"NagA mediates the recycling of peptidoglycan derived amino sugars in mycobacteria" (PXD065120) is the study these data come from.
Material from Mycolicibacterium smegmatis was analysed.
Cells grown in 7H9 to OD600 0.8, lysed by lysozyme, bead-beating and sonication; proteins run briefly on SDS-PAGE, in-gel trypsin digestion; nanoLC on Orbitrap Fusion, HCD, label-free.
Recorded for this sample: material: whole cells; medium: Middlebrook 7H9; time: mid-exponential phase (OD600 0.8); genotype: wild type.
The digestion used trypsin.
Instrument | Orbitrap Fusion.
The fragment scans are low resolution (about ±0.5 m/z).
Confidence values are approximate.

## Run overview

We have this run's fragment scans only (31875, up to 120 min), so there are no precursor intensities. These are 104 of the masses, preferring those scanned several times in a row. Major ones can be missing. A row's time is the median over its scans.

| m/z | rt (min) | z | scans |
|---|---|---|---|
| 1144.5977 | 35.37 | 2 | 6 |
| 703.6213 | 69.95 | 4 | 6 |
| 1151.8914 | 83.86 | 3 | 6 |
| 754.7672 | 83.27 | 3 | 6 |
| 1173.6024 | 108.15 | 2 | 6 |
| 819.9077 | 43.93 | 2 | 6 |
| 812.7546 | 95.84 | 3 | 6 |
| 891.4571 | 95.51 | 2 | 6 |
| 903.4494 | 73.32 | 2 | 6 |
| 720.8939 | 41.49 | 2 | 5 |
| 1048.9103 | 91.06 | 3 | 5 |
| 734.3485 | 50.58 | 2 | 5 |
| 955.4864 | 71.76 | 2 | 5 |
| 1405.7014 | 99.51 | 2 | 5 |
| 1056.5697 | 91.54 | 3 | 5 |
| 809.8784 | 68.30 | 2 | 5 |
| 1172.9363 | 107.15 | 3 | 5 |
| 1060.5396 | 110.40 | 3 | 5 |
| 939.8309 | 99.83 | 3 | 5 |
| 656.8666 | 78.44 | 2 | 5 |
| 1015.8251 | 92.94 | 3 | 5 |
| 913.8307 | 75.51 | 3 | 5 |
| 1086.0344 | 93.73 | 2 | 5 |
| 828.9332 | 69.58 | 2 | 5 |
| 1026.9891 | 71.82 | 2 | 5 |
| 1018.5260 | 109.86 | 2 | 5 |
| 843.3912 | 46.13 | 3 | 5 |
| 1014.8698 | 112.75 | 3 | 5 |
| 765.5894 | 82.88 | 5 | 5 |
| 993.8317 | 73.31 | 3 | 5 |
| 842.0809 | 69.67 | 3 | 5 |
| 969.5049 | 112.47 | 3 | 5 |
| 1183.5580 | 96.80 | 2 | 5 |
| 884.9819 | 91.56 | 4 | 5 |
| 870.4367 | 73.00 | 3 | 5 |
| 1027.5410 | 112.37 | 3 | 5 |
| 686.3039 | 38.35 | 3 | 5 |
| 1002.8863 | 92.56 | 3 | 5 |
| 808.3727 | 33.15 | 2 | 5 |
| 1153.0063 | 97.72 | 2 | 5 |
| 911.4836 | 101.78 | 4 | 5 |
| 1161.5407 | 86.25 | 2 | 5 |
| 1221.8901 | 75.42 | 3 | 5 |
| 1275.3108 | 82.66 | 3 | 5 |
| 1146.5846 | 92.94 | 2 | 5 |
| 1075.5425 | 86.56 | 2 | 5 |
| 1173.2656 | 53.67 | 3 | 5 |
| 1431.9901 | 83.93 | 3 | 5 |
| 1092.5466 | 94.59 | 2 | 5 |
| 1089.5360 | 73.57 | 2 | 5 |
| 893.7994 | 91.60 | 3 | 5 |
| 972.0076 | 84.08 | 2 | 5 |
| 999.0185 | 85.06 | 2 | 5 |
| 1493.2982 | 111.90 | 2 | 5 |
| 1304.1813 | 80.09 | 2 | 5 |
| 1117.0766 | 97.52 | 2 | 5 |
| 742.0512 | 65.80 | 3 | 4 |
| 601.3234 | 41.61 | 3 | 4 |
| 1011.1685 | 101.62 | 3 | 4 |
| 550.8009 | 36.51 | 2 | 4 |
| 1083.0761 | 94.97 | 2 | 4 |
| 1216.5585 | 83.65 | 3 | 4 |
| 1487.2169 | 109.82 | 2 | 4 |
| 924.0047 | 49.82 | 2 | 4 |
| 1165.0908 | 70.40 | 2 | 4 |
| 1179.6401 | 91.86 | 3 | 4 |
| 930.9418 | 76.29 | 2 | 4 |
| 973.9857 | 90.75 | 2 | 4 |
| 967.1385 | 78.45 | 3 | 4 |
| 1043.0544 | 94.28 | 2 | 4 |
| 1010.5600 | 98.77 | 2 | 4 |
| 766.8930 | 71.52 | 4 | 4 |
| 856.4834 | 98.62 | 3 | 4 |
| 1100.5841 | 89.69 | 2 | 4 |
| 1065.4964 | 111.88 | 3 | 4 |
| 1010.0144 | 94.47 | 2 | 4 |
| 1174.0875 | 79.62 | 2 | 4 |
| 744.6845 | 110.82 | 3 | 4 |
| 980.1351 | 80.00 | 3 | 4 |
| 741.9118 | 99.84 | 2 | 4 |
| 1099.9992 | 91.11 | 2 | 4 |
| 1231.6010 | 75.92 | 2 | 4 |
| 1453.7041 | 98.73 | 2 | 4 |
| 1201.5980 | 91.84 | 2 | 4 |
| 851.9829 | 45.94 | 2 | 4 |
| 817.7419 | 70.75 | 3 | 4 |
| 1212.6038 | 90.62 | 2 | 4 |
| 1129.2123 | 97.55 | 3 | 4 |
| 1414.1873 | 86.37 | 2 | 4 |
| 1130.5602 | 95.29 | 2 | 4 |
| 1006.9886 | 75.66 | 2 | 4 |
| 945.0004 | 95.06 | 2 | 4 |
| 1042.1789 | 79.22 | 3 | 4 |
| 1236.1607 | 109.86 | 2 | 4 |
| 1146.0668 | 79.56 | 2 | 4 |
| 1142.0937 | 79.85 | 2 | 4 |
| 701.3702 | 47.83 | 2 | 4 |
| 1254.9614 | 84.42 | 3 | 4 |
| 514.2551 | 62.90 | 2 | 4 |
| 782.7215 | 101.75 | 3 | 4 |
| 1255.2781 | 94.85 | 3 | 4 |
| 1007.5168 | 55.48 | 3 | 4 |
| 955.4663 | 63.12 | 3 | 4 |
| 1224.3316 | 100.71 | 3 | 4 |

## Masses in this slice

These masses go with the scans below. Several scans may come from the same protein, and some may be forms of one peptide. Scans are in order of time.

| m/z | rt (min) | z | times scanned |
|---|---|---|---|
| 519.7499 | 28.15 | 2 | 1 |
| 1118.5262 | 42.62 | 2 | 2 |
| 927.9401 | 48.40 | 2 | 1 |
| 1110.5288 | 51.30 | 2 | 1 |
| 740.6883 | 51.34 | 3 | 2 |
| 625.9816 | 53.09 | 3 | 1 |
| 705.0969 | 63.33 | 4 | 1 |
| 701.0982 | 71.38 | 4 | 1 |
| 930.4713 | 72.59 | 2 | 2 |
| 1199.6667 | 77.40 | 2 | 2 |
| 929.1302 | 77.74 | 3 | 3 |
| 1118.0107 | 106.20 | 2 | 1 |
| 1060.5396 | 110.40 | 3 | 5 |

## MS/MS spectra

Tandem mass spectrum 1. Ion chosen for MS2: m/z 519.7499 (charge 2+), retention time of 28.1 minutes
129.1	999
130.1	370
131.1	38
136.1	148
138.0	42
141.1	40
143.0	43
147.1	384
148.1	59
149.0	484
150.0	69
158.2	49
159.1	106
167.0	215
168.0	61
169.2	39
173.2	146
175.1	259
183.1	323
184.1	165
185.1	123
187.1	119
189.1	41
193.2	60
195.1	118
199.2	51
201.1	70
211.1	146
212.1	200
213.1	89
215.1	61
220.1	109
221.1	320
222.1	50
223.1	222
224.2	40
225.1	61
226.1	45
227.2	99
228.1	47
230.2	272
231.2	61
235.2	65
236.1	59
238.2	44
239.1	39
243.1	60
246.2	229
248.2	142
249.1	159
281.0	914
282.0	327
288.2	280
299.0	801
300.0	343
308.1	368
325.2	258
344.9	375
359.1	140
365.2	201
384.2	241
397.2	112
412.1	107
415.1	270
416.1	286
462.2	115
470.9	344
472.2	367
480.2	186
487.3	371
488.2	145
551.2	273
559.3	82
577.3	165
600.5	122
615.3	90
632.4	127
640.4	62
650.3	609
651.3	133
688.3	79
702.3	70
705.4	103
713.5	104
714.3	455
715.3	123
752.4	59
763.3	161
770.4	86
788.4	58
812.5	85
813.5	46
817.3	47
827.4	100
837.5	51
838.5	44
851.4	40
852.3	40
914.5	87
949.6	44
Best match: NPLYADAM(+15.99)K
Chance of being right: 99%
Fragment annotation:
mz,ion
147.1,y1 +K
365.2,y3 +AM(+15.99)
480.2,y4 +D
551.2,y5 +A
714.3,y6 +Y
827.4,y7 +L
212.1,b2 +NP
325.2,b3 +L
559.3,b5 +YA
129.1,y1-H2O
462.2,y4-H2O
195.1,b2-NH3
308.1,b3-NH3
136.1,Y immonium
715.3,y6 13C

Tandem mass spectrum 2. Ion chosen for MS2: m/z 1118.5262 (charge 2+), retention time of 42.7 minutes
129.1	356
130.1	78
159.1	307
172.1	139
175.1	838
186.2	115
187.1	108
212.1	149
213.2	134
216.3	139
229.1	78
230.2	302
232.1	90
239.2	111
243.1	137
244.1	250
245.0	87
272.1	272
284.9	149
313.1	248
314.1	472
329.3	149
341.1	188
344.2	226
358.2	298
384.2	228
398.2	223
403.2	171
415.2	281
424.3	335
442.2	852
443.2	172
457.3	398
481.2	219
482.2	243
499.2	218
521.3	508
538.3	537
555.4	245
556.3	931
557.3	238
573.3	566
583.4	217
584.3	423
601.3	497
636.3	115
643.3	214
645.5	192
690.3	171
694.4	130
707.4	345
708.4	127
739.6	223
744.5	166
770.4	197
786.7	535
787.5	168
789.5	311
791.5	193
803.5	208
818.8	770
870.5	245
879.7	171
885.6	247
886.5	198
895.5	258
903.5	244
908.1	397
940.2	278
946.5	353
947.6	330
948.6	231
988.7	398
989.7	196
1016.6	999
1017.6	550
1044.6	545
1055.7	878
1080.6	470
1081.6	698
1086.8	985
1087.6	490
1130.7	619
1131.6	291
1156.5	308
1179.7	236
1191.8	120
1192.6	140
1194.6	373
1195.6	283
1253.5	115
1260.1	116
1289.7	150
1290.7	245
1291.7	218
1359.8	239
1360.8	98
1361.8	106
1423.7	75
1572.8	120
Best match: GNADGWPDTKNPLYADAM(+15.99)KR
Chance of being right: 99%
Fragment annotation:
mz,ion
175.1,y1 +R
521.3,y4 +AM(+15.99)K
636.3,y5 +D
707.4,y6 +A
870.5,y7 +Y
1080.6,y9 +PL
1194.6,y10 +N
1423.7,y12 +TK
818.8,y14²⁺ +PD
940.2,y16²⁺ +GW
172.1,b2 +GN
243.1,b3 +A
358.2,b4 +D
415.2,b5 +G
601.3,b6 +W
1156.5,b11
1253.5,b12 +P
690.3,y6-NH3
341.1,b4-NH3
398.2,b5-NH3
584.3,b6-NH3
573.3,a6
1572.8,a15
159.1,W immonium
708.4,y6 13C
1195.6,y10 13C

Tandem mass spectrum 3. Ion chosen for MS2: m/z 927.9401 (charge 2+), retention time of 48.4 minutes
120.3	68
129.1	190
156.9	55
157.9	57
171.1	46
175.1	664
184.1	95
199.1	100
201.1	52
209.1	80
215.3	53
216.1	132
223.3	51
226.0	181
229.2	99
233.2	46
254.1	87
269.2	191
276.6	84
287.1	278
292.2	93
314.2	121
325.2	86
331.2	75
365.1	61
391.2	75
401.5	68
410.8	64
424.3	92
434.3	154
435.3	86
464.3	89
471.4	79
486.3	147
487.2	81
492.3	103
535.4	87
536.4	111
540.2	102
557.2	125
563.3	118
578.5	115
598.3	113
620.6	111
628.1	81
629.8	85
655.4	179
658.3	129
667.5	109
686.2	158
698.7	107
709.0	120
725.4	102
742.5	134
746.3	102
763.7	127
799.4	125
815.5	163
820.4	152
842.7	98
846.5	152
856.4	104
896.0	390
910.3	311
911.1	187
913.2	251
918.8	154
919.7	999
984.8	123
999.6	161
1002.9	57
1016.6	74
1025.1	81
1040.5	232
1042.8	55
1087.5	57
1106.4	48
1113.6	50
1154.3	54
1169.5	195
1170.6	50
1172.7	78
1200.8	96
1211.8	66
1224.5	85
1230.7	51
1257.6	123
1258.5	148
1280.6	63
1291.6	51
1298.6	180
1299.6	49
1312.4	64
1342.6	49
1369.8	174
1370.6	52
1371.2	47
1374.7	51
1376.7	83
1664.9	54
Best match: SQNRAEEAINSGFFER
Chance of being right: 99%
Fragment annotation:
mz,ion
175.1,y1 +R
598.3,y4 +FFE
655.4,y5 +G
742.5,y6 +S
856.4,y7 +N
1040.5,y9 +AI
1169.5,y10 +E
1298.6,y11 +E
1369.8,y12 +A
763.7,y13²⁺ +R
820.4,y14²⁺ +N
216.1,b2 +SQ
486.3,b4 +NR
557.2,b5 +A
686.2,b6 +E
815.5,b7 +E
999.6,b9 +AI
1113.6,b10 +N
1257.6,b12 +SG
287.1,y2-NH3
434.3,y3-NH3
725.4,y6-NH3
1280.6,y11-H2O
199.1,b2-NH3
658.3,a6
1172.7,a11
1376.7,a13
918.8,prec-H2O²⁺
120.3,F immonium
1170.6,y10 13C
1299.6,y11 13C

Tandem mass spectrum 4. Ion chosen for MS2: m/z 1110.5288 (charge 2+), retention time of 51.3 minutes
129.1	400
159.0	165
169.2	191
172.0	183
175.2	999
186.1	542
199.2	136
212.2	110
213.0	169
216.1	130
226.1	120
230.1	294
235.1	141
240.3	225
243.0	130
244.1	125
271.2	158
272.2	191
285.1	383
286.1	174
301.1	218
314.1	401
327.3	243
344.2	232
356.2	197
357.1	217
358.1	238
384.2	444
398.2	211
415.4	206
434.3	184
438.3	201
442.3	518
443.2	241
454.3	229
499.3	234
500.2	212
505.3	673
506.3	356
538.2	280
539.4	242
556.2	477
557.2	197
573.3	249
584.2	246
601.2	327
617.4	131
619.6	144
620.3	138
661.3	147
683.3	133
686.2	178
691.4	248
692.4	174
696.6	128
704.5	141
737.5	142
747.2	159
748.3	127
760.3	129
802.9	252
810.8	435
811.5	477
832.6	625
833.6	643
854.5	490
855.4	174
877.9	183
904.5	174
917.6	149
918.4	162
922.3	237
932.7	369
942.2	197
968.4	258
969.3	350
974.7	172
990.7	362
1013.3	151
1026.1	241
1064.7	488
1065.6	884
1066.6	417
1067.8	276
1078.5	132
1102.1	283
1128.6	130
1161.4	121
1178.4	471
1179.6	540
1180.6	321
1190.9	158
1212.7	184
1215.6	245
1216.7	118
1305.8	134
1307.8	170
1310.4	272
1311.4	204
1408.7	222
Against scan 2, the neutral mass is about 15.99 Da lighter. Shared peaks include that scan's b2, b3, b4, b6 and y1. Shifted by that mass: that scan's y4 to 505.3, y5 to 620.3, y6 to 691.4, y7 to 854.5, y9 to 1064.7.
Best match: GNADGWPDTKNPLYADAMKR
Chance of being right: 99%
Fragment annotation:
mz,ion
175.2,y1 +R
434.3,y3 +MK
505.3,y4 +A
620.3,y5 +D
691.4,y6 +A
854.5,y7 +Y
1064.7,y9 +PL
704.5,y12²⁺ +TKN
810.8,y14²⁺ +PD
172.0,b2 +GN
243.0,b3 +A
358.1,b4 +D
601.2,b6 +GW
226.1,b3-NH3
398.2,b5-NH3
584.2,b6-NH3
573.3,a6
1128.6,a11
855.4,y7 13C

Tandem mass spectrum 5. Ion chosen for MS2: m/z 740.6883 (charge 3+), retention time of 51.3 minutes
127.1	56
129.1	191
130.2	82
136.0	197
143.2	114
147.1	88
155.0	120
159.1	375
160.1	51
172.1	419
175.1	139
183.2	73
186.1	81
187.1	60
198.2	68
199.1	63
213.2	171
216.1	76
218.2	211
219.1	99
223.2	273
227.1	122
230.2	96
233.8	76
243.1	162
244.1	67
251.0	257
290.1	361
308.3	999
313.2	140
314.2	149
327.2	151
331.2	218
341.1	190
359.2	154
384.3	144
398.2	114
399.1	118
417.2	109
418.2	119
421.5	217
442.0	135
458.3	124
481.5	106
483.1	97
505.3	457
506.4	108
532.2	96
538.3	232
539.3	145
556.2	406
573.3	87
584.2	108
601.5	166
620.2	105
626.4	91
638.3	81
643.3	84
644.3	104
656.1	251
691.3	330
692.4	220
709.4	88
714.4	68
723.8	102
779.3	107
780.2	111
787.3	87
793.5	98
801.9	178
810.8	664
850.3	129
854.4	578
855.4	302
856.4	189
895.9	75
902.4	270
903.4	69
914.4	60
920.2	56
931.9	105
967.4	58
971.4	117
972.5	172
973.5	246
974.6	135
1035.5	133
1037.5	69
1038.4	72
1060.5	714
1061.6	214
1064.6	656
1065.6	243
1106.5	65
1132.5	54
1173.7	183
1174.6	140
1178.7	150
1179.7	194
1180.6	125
The same neutral mass as scan 4, at another charge and at about the same time. Recurring here: that scan's b3, y1, y4, y5, y6, y7, y9 and y14²⁺.
Best match: GNADGWPDTKNPLYADAMKR
Chance of being right: 99%
Fragment annotation:
mz,ion
175.1,y1 +R
505.3,y4 +AMK
620.2,y5 +D
691.3,y6 +A
854.4,y7 +Y
967.4,y8 +L
1064.6,y9 +P
1178.7,y10 +N
810.8,y14²⁺
931.9,y16²⁺ +GW
172.1,b2 +GN
243.1,b3 +A
914.4,b9
417.2,y3-NH3
341.1,b4-NH3
398.2,b5-NH3
584.2,b6-NH3
573.3,a6
136.0,Y immonium
159.1,W immonium
506.4,y4 13C
855.4,y7 13C
1065.6,y9 13C

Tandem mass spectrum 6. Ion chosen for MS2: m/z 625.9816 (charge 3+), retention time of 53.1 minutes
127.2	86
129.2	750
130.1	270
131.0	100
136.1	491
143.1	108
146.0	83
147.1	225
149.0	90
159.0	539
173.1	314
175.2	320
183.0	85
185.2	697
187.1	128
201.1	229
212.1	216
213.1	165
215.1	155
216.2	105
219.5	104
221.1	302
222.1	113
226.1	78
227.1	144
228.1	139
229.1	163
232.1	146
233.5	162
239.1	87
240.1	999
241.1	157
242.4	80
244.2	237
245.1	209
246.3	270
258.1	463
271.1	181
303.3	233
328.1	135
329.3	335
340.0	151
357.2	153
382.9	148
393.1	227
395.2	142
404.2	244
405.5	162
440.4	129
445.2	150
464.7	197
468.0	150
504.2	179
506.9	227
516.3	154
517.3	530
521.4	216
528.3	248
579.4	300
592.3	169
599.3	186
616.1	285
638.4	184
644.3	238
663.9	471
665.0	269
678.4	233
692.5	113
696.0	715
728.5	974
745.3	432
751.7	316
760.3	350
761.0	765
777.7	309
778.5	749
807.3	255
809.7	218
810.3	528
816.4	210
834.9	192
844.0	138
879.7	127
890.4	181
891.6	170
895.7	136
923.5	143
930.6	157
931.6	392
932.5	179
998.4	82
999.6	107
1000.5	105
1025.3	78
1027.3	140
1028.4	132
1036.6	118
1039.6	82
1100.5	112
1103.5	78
Best match: GSLVEMRPDDLAAQM(+15.99)VK
Chance of being right: 99%
Fragment annotation:
mz,ion
147.1,y1 +K
246.3,y2 +V
393.1,y3 +M(+15.99)
521.4,y4 +Q
592.3,y5 +A
1103.5,y10
696.0,y12²⁺ +MR
760.3,y13²⁺ +E
810.3,y14²⁺ +V
258.1,b3 +GSL
357.2,b4 +V
1100.5,b10
678.4,b13²⁺ +LAA
129.2,y1-H2O
240.1,b3-H2O
504.2,y9²⁺ or y4-NH3

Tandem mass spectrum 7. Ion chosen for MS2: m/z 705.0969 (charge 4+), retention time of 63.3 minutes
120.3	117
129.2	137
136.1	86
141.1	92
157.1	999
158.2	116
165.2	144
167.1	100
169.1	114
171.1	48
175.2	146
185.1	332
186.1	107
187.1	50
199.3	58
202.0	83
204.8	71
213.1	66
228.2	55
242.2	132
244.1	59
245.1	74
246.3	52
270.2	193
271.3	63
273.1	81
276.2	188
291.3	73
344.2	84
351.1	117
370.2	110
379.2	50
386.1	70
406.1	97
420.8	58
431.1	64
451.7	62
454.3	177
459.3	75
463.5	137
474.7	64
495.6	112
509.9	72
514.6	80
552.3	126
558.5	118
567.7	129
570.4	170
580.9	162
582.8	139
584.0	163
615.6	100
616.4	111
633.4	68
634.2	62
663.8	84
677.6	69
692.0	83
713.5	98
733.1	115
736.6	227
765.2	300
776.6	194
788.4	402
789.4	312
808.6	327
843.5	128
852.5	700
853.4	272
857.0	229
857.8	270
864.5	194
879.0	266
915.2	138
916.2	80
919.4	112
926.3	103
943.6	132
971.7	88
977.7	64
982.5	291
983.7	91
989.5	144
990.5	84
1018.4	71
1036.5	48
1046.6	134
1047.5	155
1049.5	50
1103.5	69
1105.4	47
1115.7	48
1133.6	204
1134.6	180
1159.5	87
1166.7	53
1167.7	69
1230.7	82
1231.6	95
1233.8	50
Best match: ALGM(+15.99)DEDKLNVSGGAIALGHPFGM(+15.99)TGAR
Chance of being right: 99%
Fragment annotation:
mz,ion
175.2,y1 +R
276.2,y5²⁺
852.5,y8 +PFG
1046.6,y10 +GH
1159.5,y11 +L
1230.7,y12 +A
736.6,y15²⁺ +GAI
765.2,y16²⁺ +G
808.6,y17²⁺ +S
971.7,y20²⁺ +LNV
185.1,b2 +AL
242.2,b3 +G
633.4,b6 +M(+15.99)DE
1103.5,b10
552.3,b10²⁺
228.2,y2-H2O
167.1,b2-H2O
157.1,a2 or y1-H2O
495.6,b9²⁺ or y9²⁺
915.2,y19²⁺ or b19²⁺
989.5,y9 or b9
120.3,F immonium
853.4,y8 13C

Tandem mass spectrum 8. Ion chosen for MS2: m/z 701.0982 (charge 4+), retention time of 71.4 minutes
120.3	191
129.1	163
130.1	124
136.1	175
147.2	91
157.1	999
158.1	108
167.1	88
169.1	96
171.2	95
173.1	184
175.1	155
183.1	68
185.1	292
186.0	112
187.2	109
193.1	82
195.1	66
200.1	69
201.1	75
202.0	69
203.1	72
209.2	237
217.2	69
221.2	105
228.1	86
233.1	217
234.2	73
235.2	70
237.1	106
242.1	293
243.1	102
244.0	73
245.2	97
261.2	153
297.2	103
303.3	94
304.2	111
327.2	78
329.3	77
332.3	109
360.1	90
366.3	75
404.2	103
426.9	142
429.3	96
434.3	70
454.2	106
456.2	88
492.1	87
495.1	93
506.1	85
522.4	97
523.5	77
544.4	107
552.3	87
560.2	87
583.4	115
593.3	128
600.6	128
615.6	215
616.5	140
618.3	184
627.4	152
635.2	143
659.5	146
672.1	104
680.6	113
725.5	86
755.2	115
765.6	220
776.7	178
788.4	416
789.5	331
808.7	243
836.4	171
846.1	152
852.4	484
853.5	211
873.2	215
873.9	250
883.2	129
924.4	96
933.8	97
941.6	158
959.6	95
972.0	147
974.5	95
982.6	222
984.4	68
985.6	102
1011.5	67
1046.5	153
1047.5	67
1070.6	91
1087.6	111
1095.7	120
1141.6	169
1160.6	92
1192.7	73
Against scan 7, the neutral mass is about 15.99 Da lighter. Shared peaks include scan 7's b2, b3, y1, y8, y10 and y17²⁺. Moved by the same mass, divided by the ion's charge: scan 7's b10 to 1087.6, b10²⁺ to 544.4.
Best match: ALGMDEDKLNVSGGAIALGHPFGM(+15.99)TGAR
Chance of being right: 99%
Fragment annotation:
mz,ion
175.1,y1 +R
303.3,y3 +GA
404.2,y4 +T
755.2,y7 +FGM(+15.99)
852.4,y8 +P
426.9,y8²⁺
1046.5,y10 +GH
808.7,y17²⁺
185.1,b2 +AL
242.1,b3 +G
1087.6,b10
544.4,b10²⁺
228.1,y2-H2O
167.1,b2-H2O
157.1,a2 or y1-H2O
120.3,F immonium
853.5,y8 13C
1047.5,y10 13C

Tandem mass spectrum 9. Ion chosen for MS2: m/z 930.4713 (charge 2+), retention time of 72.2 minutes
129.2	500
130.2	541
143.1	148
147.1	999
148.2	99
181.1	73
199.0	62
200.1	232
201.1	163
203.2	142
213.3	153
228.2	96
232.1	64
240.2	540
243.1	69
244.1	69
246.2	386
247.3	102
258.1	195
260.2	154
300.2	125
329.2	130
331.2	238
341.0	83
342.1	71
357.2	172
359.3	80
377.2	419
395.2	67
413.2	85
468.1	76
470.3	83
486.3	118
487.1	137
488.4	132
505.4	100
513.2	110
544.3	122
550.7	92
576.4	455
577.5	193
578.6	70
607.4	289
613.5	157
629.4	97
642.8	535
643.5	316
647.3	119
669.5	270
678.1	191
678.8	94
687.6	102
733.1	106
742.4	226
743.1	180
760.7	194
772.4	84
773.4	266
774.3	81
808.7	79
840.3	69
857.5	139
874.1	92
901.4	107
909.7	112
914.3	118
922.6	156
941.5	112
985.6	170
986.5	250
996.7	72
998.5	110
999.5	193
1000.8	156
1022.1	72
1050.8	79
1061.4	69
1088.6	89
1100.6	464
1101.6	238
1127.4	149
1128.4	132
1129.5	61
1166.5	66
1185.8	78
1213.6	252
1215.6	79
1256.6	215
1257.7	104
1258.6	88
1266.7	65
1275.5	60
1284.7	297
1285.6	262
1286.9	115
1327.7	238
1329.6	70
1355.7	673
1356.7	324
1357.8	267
Relative to scan 6, the neutral mass is about 15.99 Da lighter. Shared peaks include scan 6's b3, b4, b10, y1 and y2. Moved by the same mass: that scan's y3 to 377.2, y4 to 505.4, y5 to 576.4.
Best match: GSLVEMRPDDLAAQMVK
Chance of being right: 99%
Fragment annotation:
mz,ion
147.1,y1 +K
246.2,y2 +V
377.2,y3 +M
505.4,y4 +Q
576.4,y5 +A
647.3,y6 +A
544.3,y10²⁺
258.1,b3 +GSL
357.2,b4 +V
486.3,b5 +E
773.4,b7 +MR
985.6,b9 +PD
1100.6,b10 +D
1213.6,b11 +L
1284.7,b12 +A
642.8,b12²⁺
1355.7,b13 +A
129.2,y1-H2O
130.2,y1-NH3
228.2,y2-H2O
359.3,y3-H2O
629.4,y6-H2O
240.2,b3-H2O
468.1,b5-H2O
1266.7,b12-H2O
329.2,a4
1256.6,a12
1327.7,a13
742.4,y7-H2O or b14²⁺
857.5,b16²⁺ or y8-H2O
577.5,y5 13C
774.3,b7 13C
1101.6,b10 13C
1285.6,b12 13C
1356.7,b13 13C

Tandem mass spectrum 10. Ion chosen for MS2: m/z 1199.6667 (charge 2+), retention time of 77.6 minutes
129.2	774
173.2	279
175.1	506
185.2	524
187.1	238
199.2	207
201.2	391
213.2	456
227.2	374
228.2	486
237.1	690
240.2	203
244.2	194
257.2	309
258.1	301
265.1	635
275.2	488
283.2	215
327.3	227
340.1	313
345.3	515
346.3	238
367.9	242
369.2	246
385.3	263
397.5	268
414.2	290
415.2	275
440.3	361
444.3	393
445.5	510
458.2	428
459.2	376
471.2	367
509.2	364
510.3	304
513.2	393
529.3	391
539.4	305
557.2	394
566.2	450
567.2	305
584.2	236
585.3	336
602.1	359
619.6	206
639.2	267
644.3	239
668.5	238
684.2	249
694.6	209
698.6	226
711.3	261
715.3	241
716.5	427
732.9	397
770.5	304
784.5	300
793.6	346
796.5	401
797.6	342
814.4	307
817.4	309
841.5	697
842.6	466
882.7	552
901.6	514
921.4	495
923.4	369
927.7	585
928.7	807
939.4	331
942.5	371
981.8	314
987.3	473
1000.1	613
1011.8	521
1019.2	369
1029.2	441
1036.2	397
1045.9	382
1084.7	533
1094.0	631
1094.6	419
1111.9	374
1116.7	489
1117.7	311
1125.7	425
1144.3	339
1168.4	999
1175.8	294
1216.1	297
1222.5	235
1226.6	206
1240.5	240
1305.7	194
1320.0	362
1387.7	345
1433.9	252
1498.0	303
Best match: IVSTGVSGLSPEIM(+15.99)GLGPIEAVKK
Chance of being right: 99%
Fragment annotation:
mz,ion
275.2,y2 +KK
445.5,y4 +AV
784.5,y7 +PIE
841.5,y8 +G
1011.8,y10 +GL
1498.0,y14
213.2,b2 +IV
458.2,b5 +STG
557.2,b6 +V
644.3,b7 +S
814.4,b9 +GL
901.6,b10 +S
1240.5,b13 +PEI
1387.7,b14 +M(+15.99)
129.2,y1-H2O
257.2,y2-H2O
440.3,b5-H2O
539.4,b6-H2O
796.5,b9-H2O
185.2,a2
842.6,y8 13C

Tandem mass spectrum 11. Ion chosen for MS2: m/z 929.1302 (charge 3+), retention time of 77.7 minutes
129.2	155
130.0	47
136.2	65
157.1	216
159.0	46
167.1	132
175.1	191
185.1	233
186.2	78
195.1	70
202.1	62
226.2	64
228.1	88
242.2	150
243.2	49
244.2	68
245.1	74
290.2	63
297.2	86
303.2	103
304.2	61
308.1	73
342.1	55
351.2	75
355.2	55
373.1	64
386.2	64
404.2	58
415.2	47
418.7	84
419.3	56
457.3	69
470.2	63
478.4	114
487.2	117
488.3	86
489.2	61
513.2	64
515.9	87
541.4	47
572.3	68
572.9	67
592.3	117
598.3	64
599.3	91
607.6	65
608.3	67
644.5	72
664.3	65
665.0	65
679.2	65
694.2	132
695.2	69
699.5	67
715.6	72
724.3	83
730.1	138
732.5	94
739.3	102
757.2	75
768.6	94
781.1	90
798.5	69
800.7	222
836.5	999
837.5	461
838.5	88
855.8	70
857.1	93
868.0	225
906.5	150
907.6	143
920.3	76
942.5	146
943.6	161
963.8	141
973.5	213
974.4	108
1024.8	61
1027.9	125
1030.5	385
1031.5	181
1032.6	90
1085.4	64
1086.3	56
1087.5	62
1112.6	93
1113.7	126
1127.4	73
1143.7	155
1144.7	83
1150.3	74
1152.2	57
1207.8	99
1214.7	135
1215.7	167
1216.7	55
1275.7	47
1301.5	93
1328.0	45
Compared with scan 8, this peptide measures about 15.99 Da lighter. Shared peaks include scan 8's b2, b3, b10, y1, y3 and y4. Shifted by that mass, divided by the ion's charge: that scan's y7 to 739.3, y8 to 836.5, y8²⁺ to 418.7, y10 to 1030.5, y17²⁺ to 800.7.
Best match: ALGMDEDKLNVSGGAIALGHPFGMTGAR
Chance of being right: 99%
Fragment annotation:
mz,ion
175.1,y1 +R
303.2,y3 +GA
404.2,y4 +T
592.3,y6 +GM
739.3,y7 +F
836.5,y8 +P
418.7,y8²⁺
1030.5,y10 +GH
515.9,y10²⁺
1143.7,y11 +L
572.3,y11²⁺
1214.7,y12 +A
800.7,y17²⁺
963.8,y20²⁺ +LNV
1027.9,y21²⁺ +K
1301.5,y26²⁺
868.0,y26³⁺
185.1,b2 +AL
242.2,b3 +G
1087.5,b10
694.2,b14²⁺
730.1,b15²⁺ +A
228.1,y2-H2O
386.2,y4-H2O
167.1,b2-H2O
355.2,b4-H2O
470.2,b5-H2O
157.1,a2 or y1-H2O
487.2,b9²⁺ or y9²⁺
973.5,y9 or b9
837.5,y8 13C
1031.5,y10 13C
1144.7,y11 13C

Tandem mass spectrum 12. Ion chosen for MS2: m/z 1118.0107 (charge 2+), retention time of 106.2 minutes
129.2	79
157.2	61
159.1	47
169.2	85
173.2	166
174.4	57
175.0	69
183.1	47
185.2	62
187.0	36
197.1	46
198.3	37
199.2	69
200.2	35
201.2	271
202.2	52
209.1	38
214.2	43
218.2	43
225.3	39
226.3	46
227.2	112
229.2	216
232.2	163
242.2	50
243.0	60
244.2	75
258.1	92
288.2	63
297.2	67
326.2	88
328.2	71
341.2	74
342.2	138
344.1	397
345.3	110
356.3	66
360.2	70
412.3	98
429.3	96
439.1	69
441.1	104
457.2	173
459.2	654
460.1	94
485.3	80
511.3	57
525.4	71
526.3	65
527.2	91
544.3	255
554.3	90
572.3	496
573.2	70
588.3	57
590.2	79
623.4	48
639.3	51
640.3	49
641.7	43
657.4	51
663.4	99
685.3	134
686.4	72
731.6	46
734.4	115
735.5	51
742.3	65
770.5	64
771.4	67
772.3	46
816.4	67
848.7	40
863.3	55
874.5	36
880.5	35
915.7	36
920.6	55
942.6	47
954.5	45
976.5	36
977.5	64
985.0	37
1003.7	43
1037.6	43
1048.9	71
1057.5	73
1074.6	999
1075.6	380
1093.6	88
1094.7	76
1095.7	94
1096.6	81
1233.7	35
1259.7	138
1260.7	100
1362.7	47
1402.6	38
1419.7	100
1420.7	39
Best match: DIDDLIMGCGQPGGEAGFNIGR
Chance of being right: 98%
Fragment annotation:
mz,ion
175.0,y1 +R
232.2,y2 +G
345.3,y3 +I
663.4,y6 +GFN
734.4,y7 +A
863.3,y8 +E
920.6,y9 +G
977.5,y10 +G
1074.6,y11 +P
1259.7,y13 +GQ
1362.7,y14 +C
1419.7,y15 +G
229.2,b2 +DI
344.1,b3 +D
459.2,b4 +D
572.3,b5 +L
685.3,b6 +I
816.4,b7 +M
976.5,b9 +GC
157.2,y1-H2O
214.2,y2-H2O
328.2,y3-NH3
588.3,y5-H2O
1057.5,y11-NH3
1402.6,y15-NH3
326.2,b3-H2O
441.1,b4-H2O
554.3,b5-H2O
201.2,a2
544.3,a5
657.4,a6
460.1,b4 13C
573.2,b5 13C
686.4,b6 13C
735.5,y7 13C
1075.6,y11 13C
1260.7,y13 13C
1420.7,y15 13C

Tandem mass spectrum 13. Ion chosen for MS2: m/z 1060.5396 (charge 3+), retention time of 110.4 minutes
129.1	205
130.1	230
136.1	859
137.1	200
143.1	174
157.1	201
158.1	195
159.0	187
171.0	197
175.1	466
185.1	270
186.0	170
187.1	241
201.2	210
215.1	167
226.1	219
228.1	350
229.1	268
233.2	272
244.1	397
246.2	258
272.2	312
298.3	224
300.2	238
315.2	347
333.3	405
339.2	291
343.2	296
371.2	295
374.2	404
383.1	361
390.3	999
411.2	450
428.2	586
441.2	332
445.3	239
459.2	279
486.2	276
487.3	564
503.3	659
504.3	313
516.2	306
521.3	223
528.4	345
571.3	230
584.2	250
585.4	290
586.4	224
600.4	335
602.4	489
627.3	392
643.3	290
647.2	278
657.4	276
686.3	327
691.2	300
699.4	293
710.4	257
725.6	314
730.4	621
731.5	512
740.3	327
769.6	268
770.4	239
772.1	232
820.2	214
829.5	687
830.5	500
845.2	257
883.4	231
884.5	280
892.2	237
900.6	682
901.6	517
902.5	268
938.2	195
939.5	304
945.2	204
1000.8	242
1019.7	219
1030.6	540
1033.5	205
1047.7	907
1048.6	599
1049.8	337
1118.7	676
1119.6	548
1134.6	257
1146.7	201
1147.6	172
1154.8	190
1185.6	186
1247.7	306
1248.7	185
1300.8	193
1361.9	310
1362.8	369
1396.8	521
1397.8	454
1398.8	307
Best match: ALANANMTIGDIDLYEINEAFAVQVLGSAR
Chance of being right: 99%
Fragment annotation:
mz,ion
175.1,y1 +R
246.2,y2 +A
333.3,y3 +S
390.3,y4 +G
503.3,y5 +L
602.4,y6 +V
730.4,y7 +Q
829.5,y8 +V
900.6,y9 +A
1047.7,y10 +F
1118.7,y11 +A
1247.7,y12 +E
1361.9,y13 +N
185.1,b2 +AL
441.2,b5 +ANA
686.3,b7 +NM
1185.6,b12
1300.8,b13 +D
585.4,y6-NH3
228.1,a3 or y2-H2O
136.1,Y immonium
1048.6,y10 13C
1119.6,y11 13C
1248.7,y12 13C

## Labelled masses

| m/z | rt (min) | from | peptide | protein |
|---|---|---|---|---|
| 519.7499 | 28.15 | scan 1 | NPLYADAM(+15.99)K | Beta-ketoadipyl CoA thiolase (A0R2Y1) |
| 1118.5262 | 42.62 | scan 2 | GNADGWPDTKNPLYADAM(+15.99)KR | Beta-ketoadipyl CoA thiolase (A0R2Y1) |
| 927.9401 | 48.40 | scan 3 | SQNRAEEAINSGFFER | Beta-ketoadipyl CoA thiolase (A0R2Y1) |
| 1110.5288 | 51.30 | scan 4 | GNADGWPDTKNPLYADAMKR | Beta-ketoadipyl CoA thiolase (A0R2Y1) |
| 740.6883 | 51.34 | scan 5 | GNADGWPDTKNPLYADAMKR | Beta-ketoadipyl CoA thiolase (A0R2Y1) |
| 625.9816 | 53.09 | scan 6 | GSLVEMRPDDLAAQM(+15.99)VK | Beta-ketoadipyl CoA thiolase (A0R2Y1) |
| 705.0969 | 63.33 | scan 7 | ALGM(+15.99)DEDKLNVSGGAIALGHPFGM(+15.99)TGAR | Beta-ketoadipyl CoA thiolase (A0R2Y1) |
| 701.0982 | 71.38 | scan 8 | ALGMDEDKLNVSGGAIALGHPFGM(+15.99)TGAR | Beta-ketoadipyl CoA thiolase (A0R2Y1) |
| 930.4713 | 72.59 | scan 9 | GSLVEMRPDDLAAQMVK | Beta-ketoadipyl CoA thiolase (A0R2Y1) |
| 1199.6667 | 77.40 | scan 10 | IVSTGVSGLSPEIM(+15.99)GLGPIEAVKK | Beta-ketoadipyl CoA thiolase (A0R2Y1) |
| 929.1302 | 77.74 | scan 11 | ALGMDEDKLNVSGGAIALGHPFGMTGAR | Beta-ketoadipyl CoA thiolase (A0R2Y1) |
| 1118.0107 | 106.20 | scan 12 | DIDDLIMGCGQPGGEAGFNIGR | Beta-ketoadipyl CoA thiolase (A0R2Y1) |
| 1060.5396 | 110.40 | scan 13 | ALANANMTIGDIDLYEINEAFAVQVLGSAR | Beta-ketoadipyl CoA thiolase (A0R2Y1) |

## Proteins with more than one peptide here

- Scans 1, 2, 3, 4, 5, 6, 7, 8, 9, 10, 11, 12 and 13: 8 peptides of Beta-ketoadipyl CoA thiolase (MSMEG_5273, A0R2Y1). These scans cover residues 20-36, 49-70, 126-145, 197-212 and 287-368 of its 405 residues.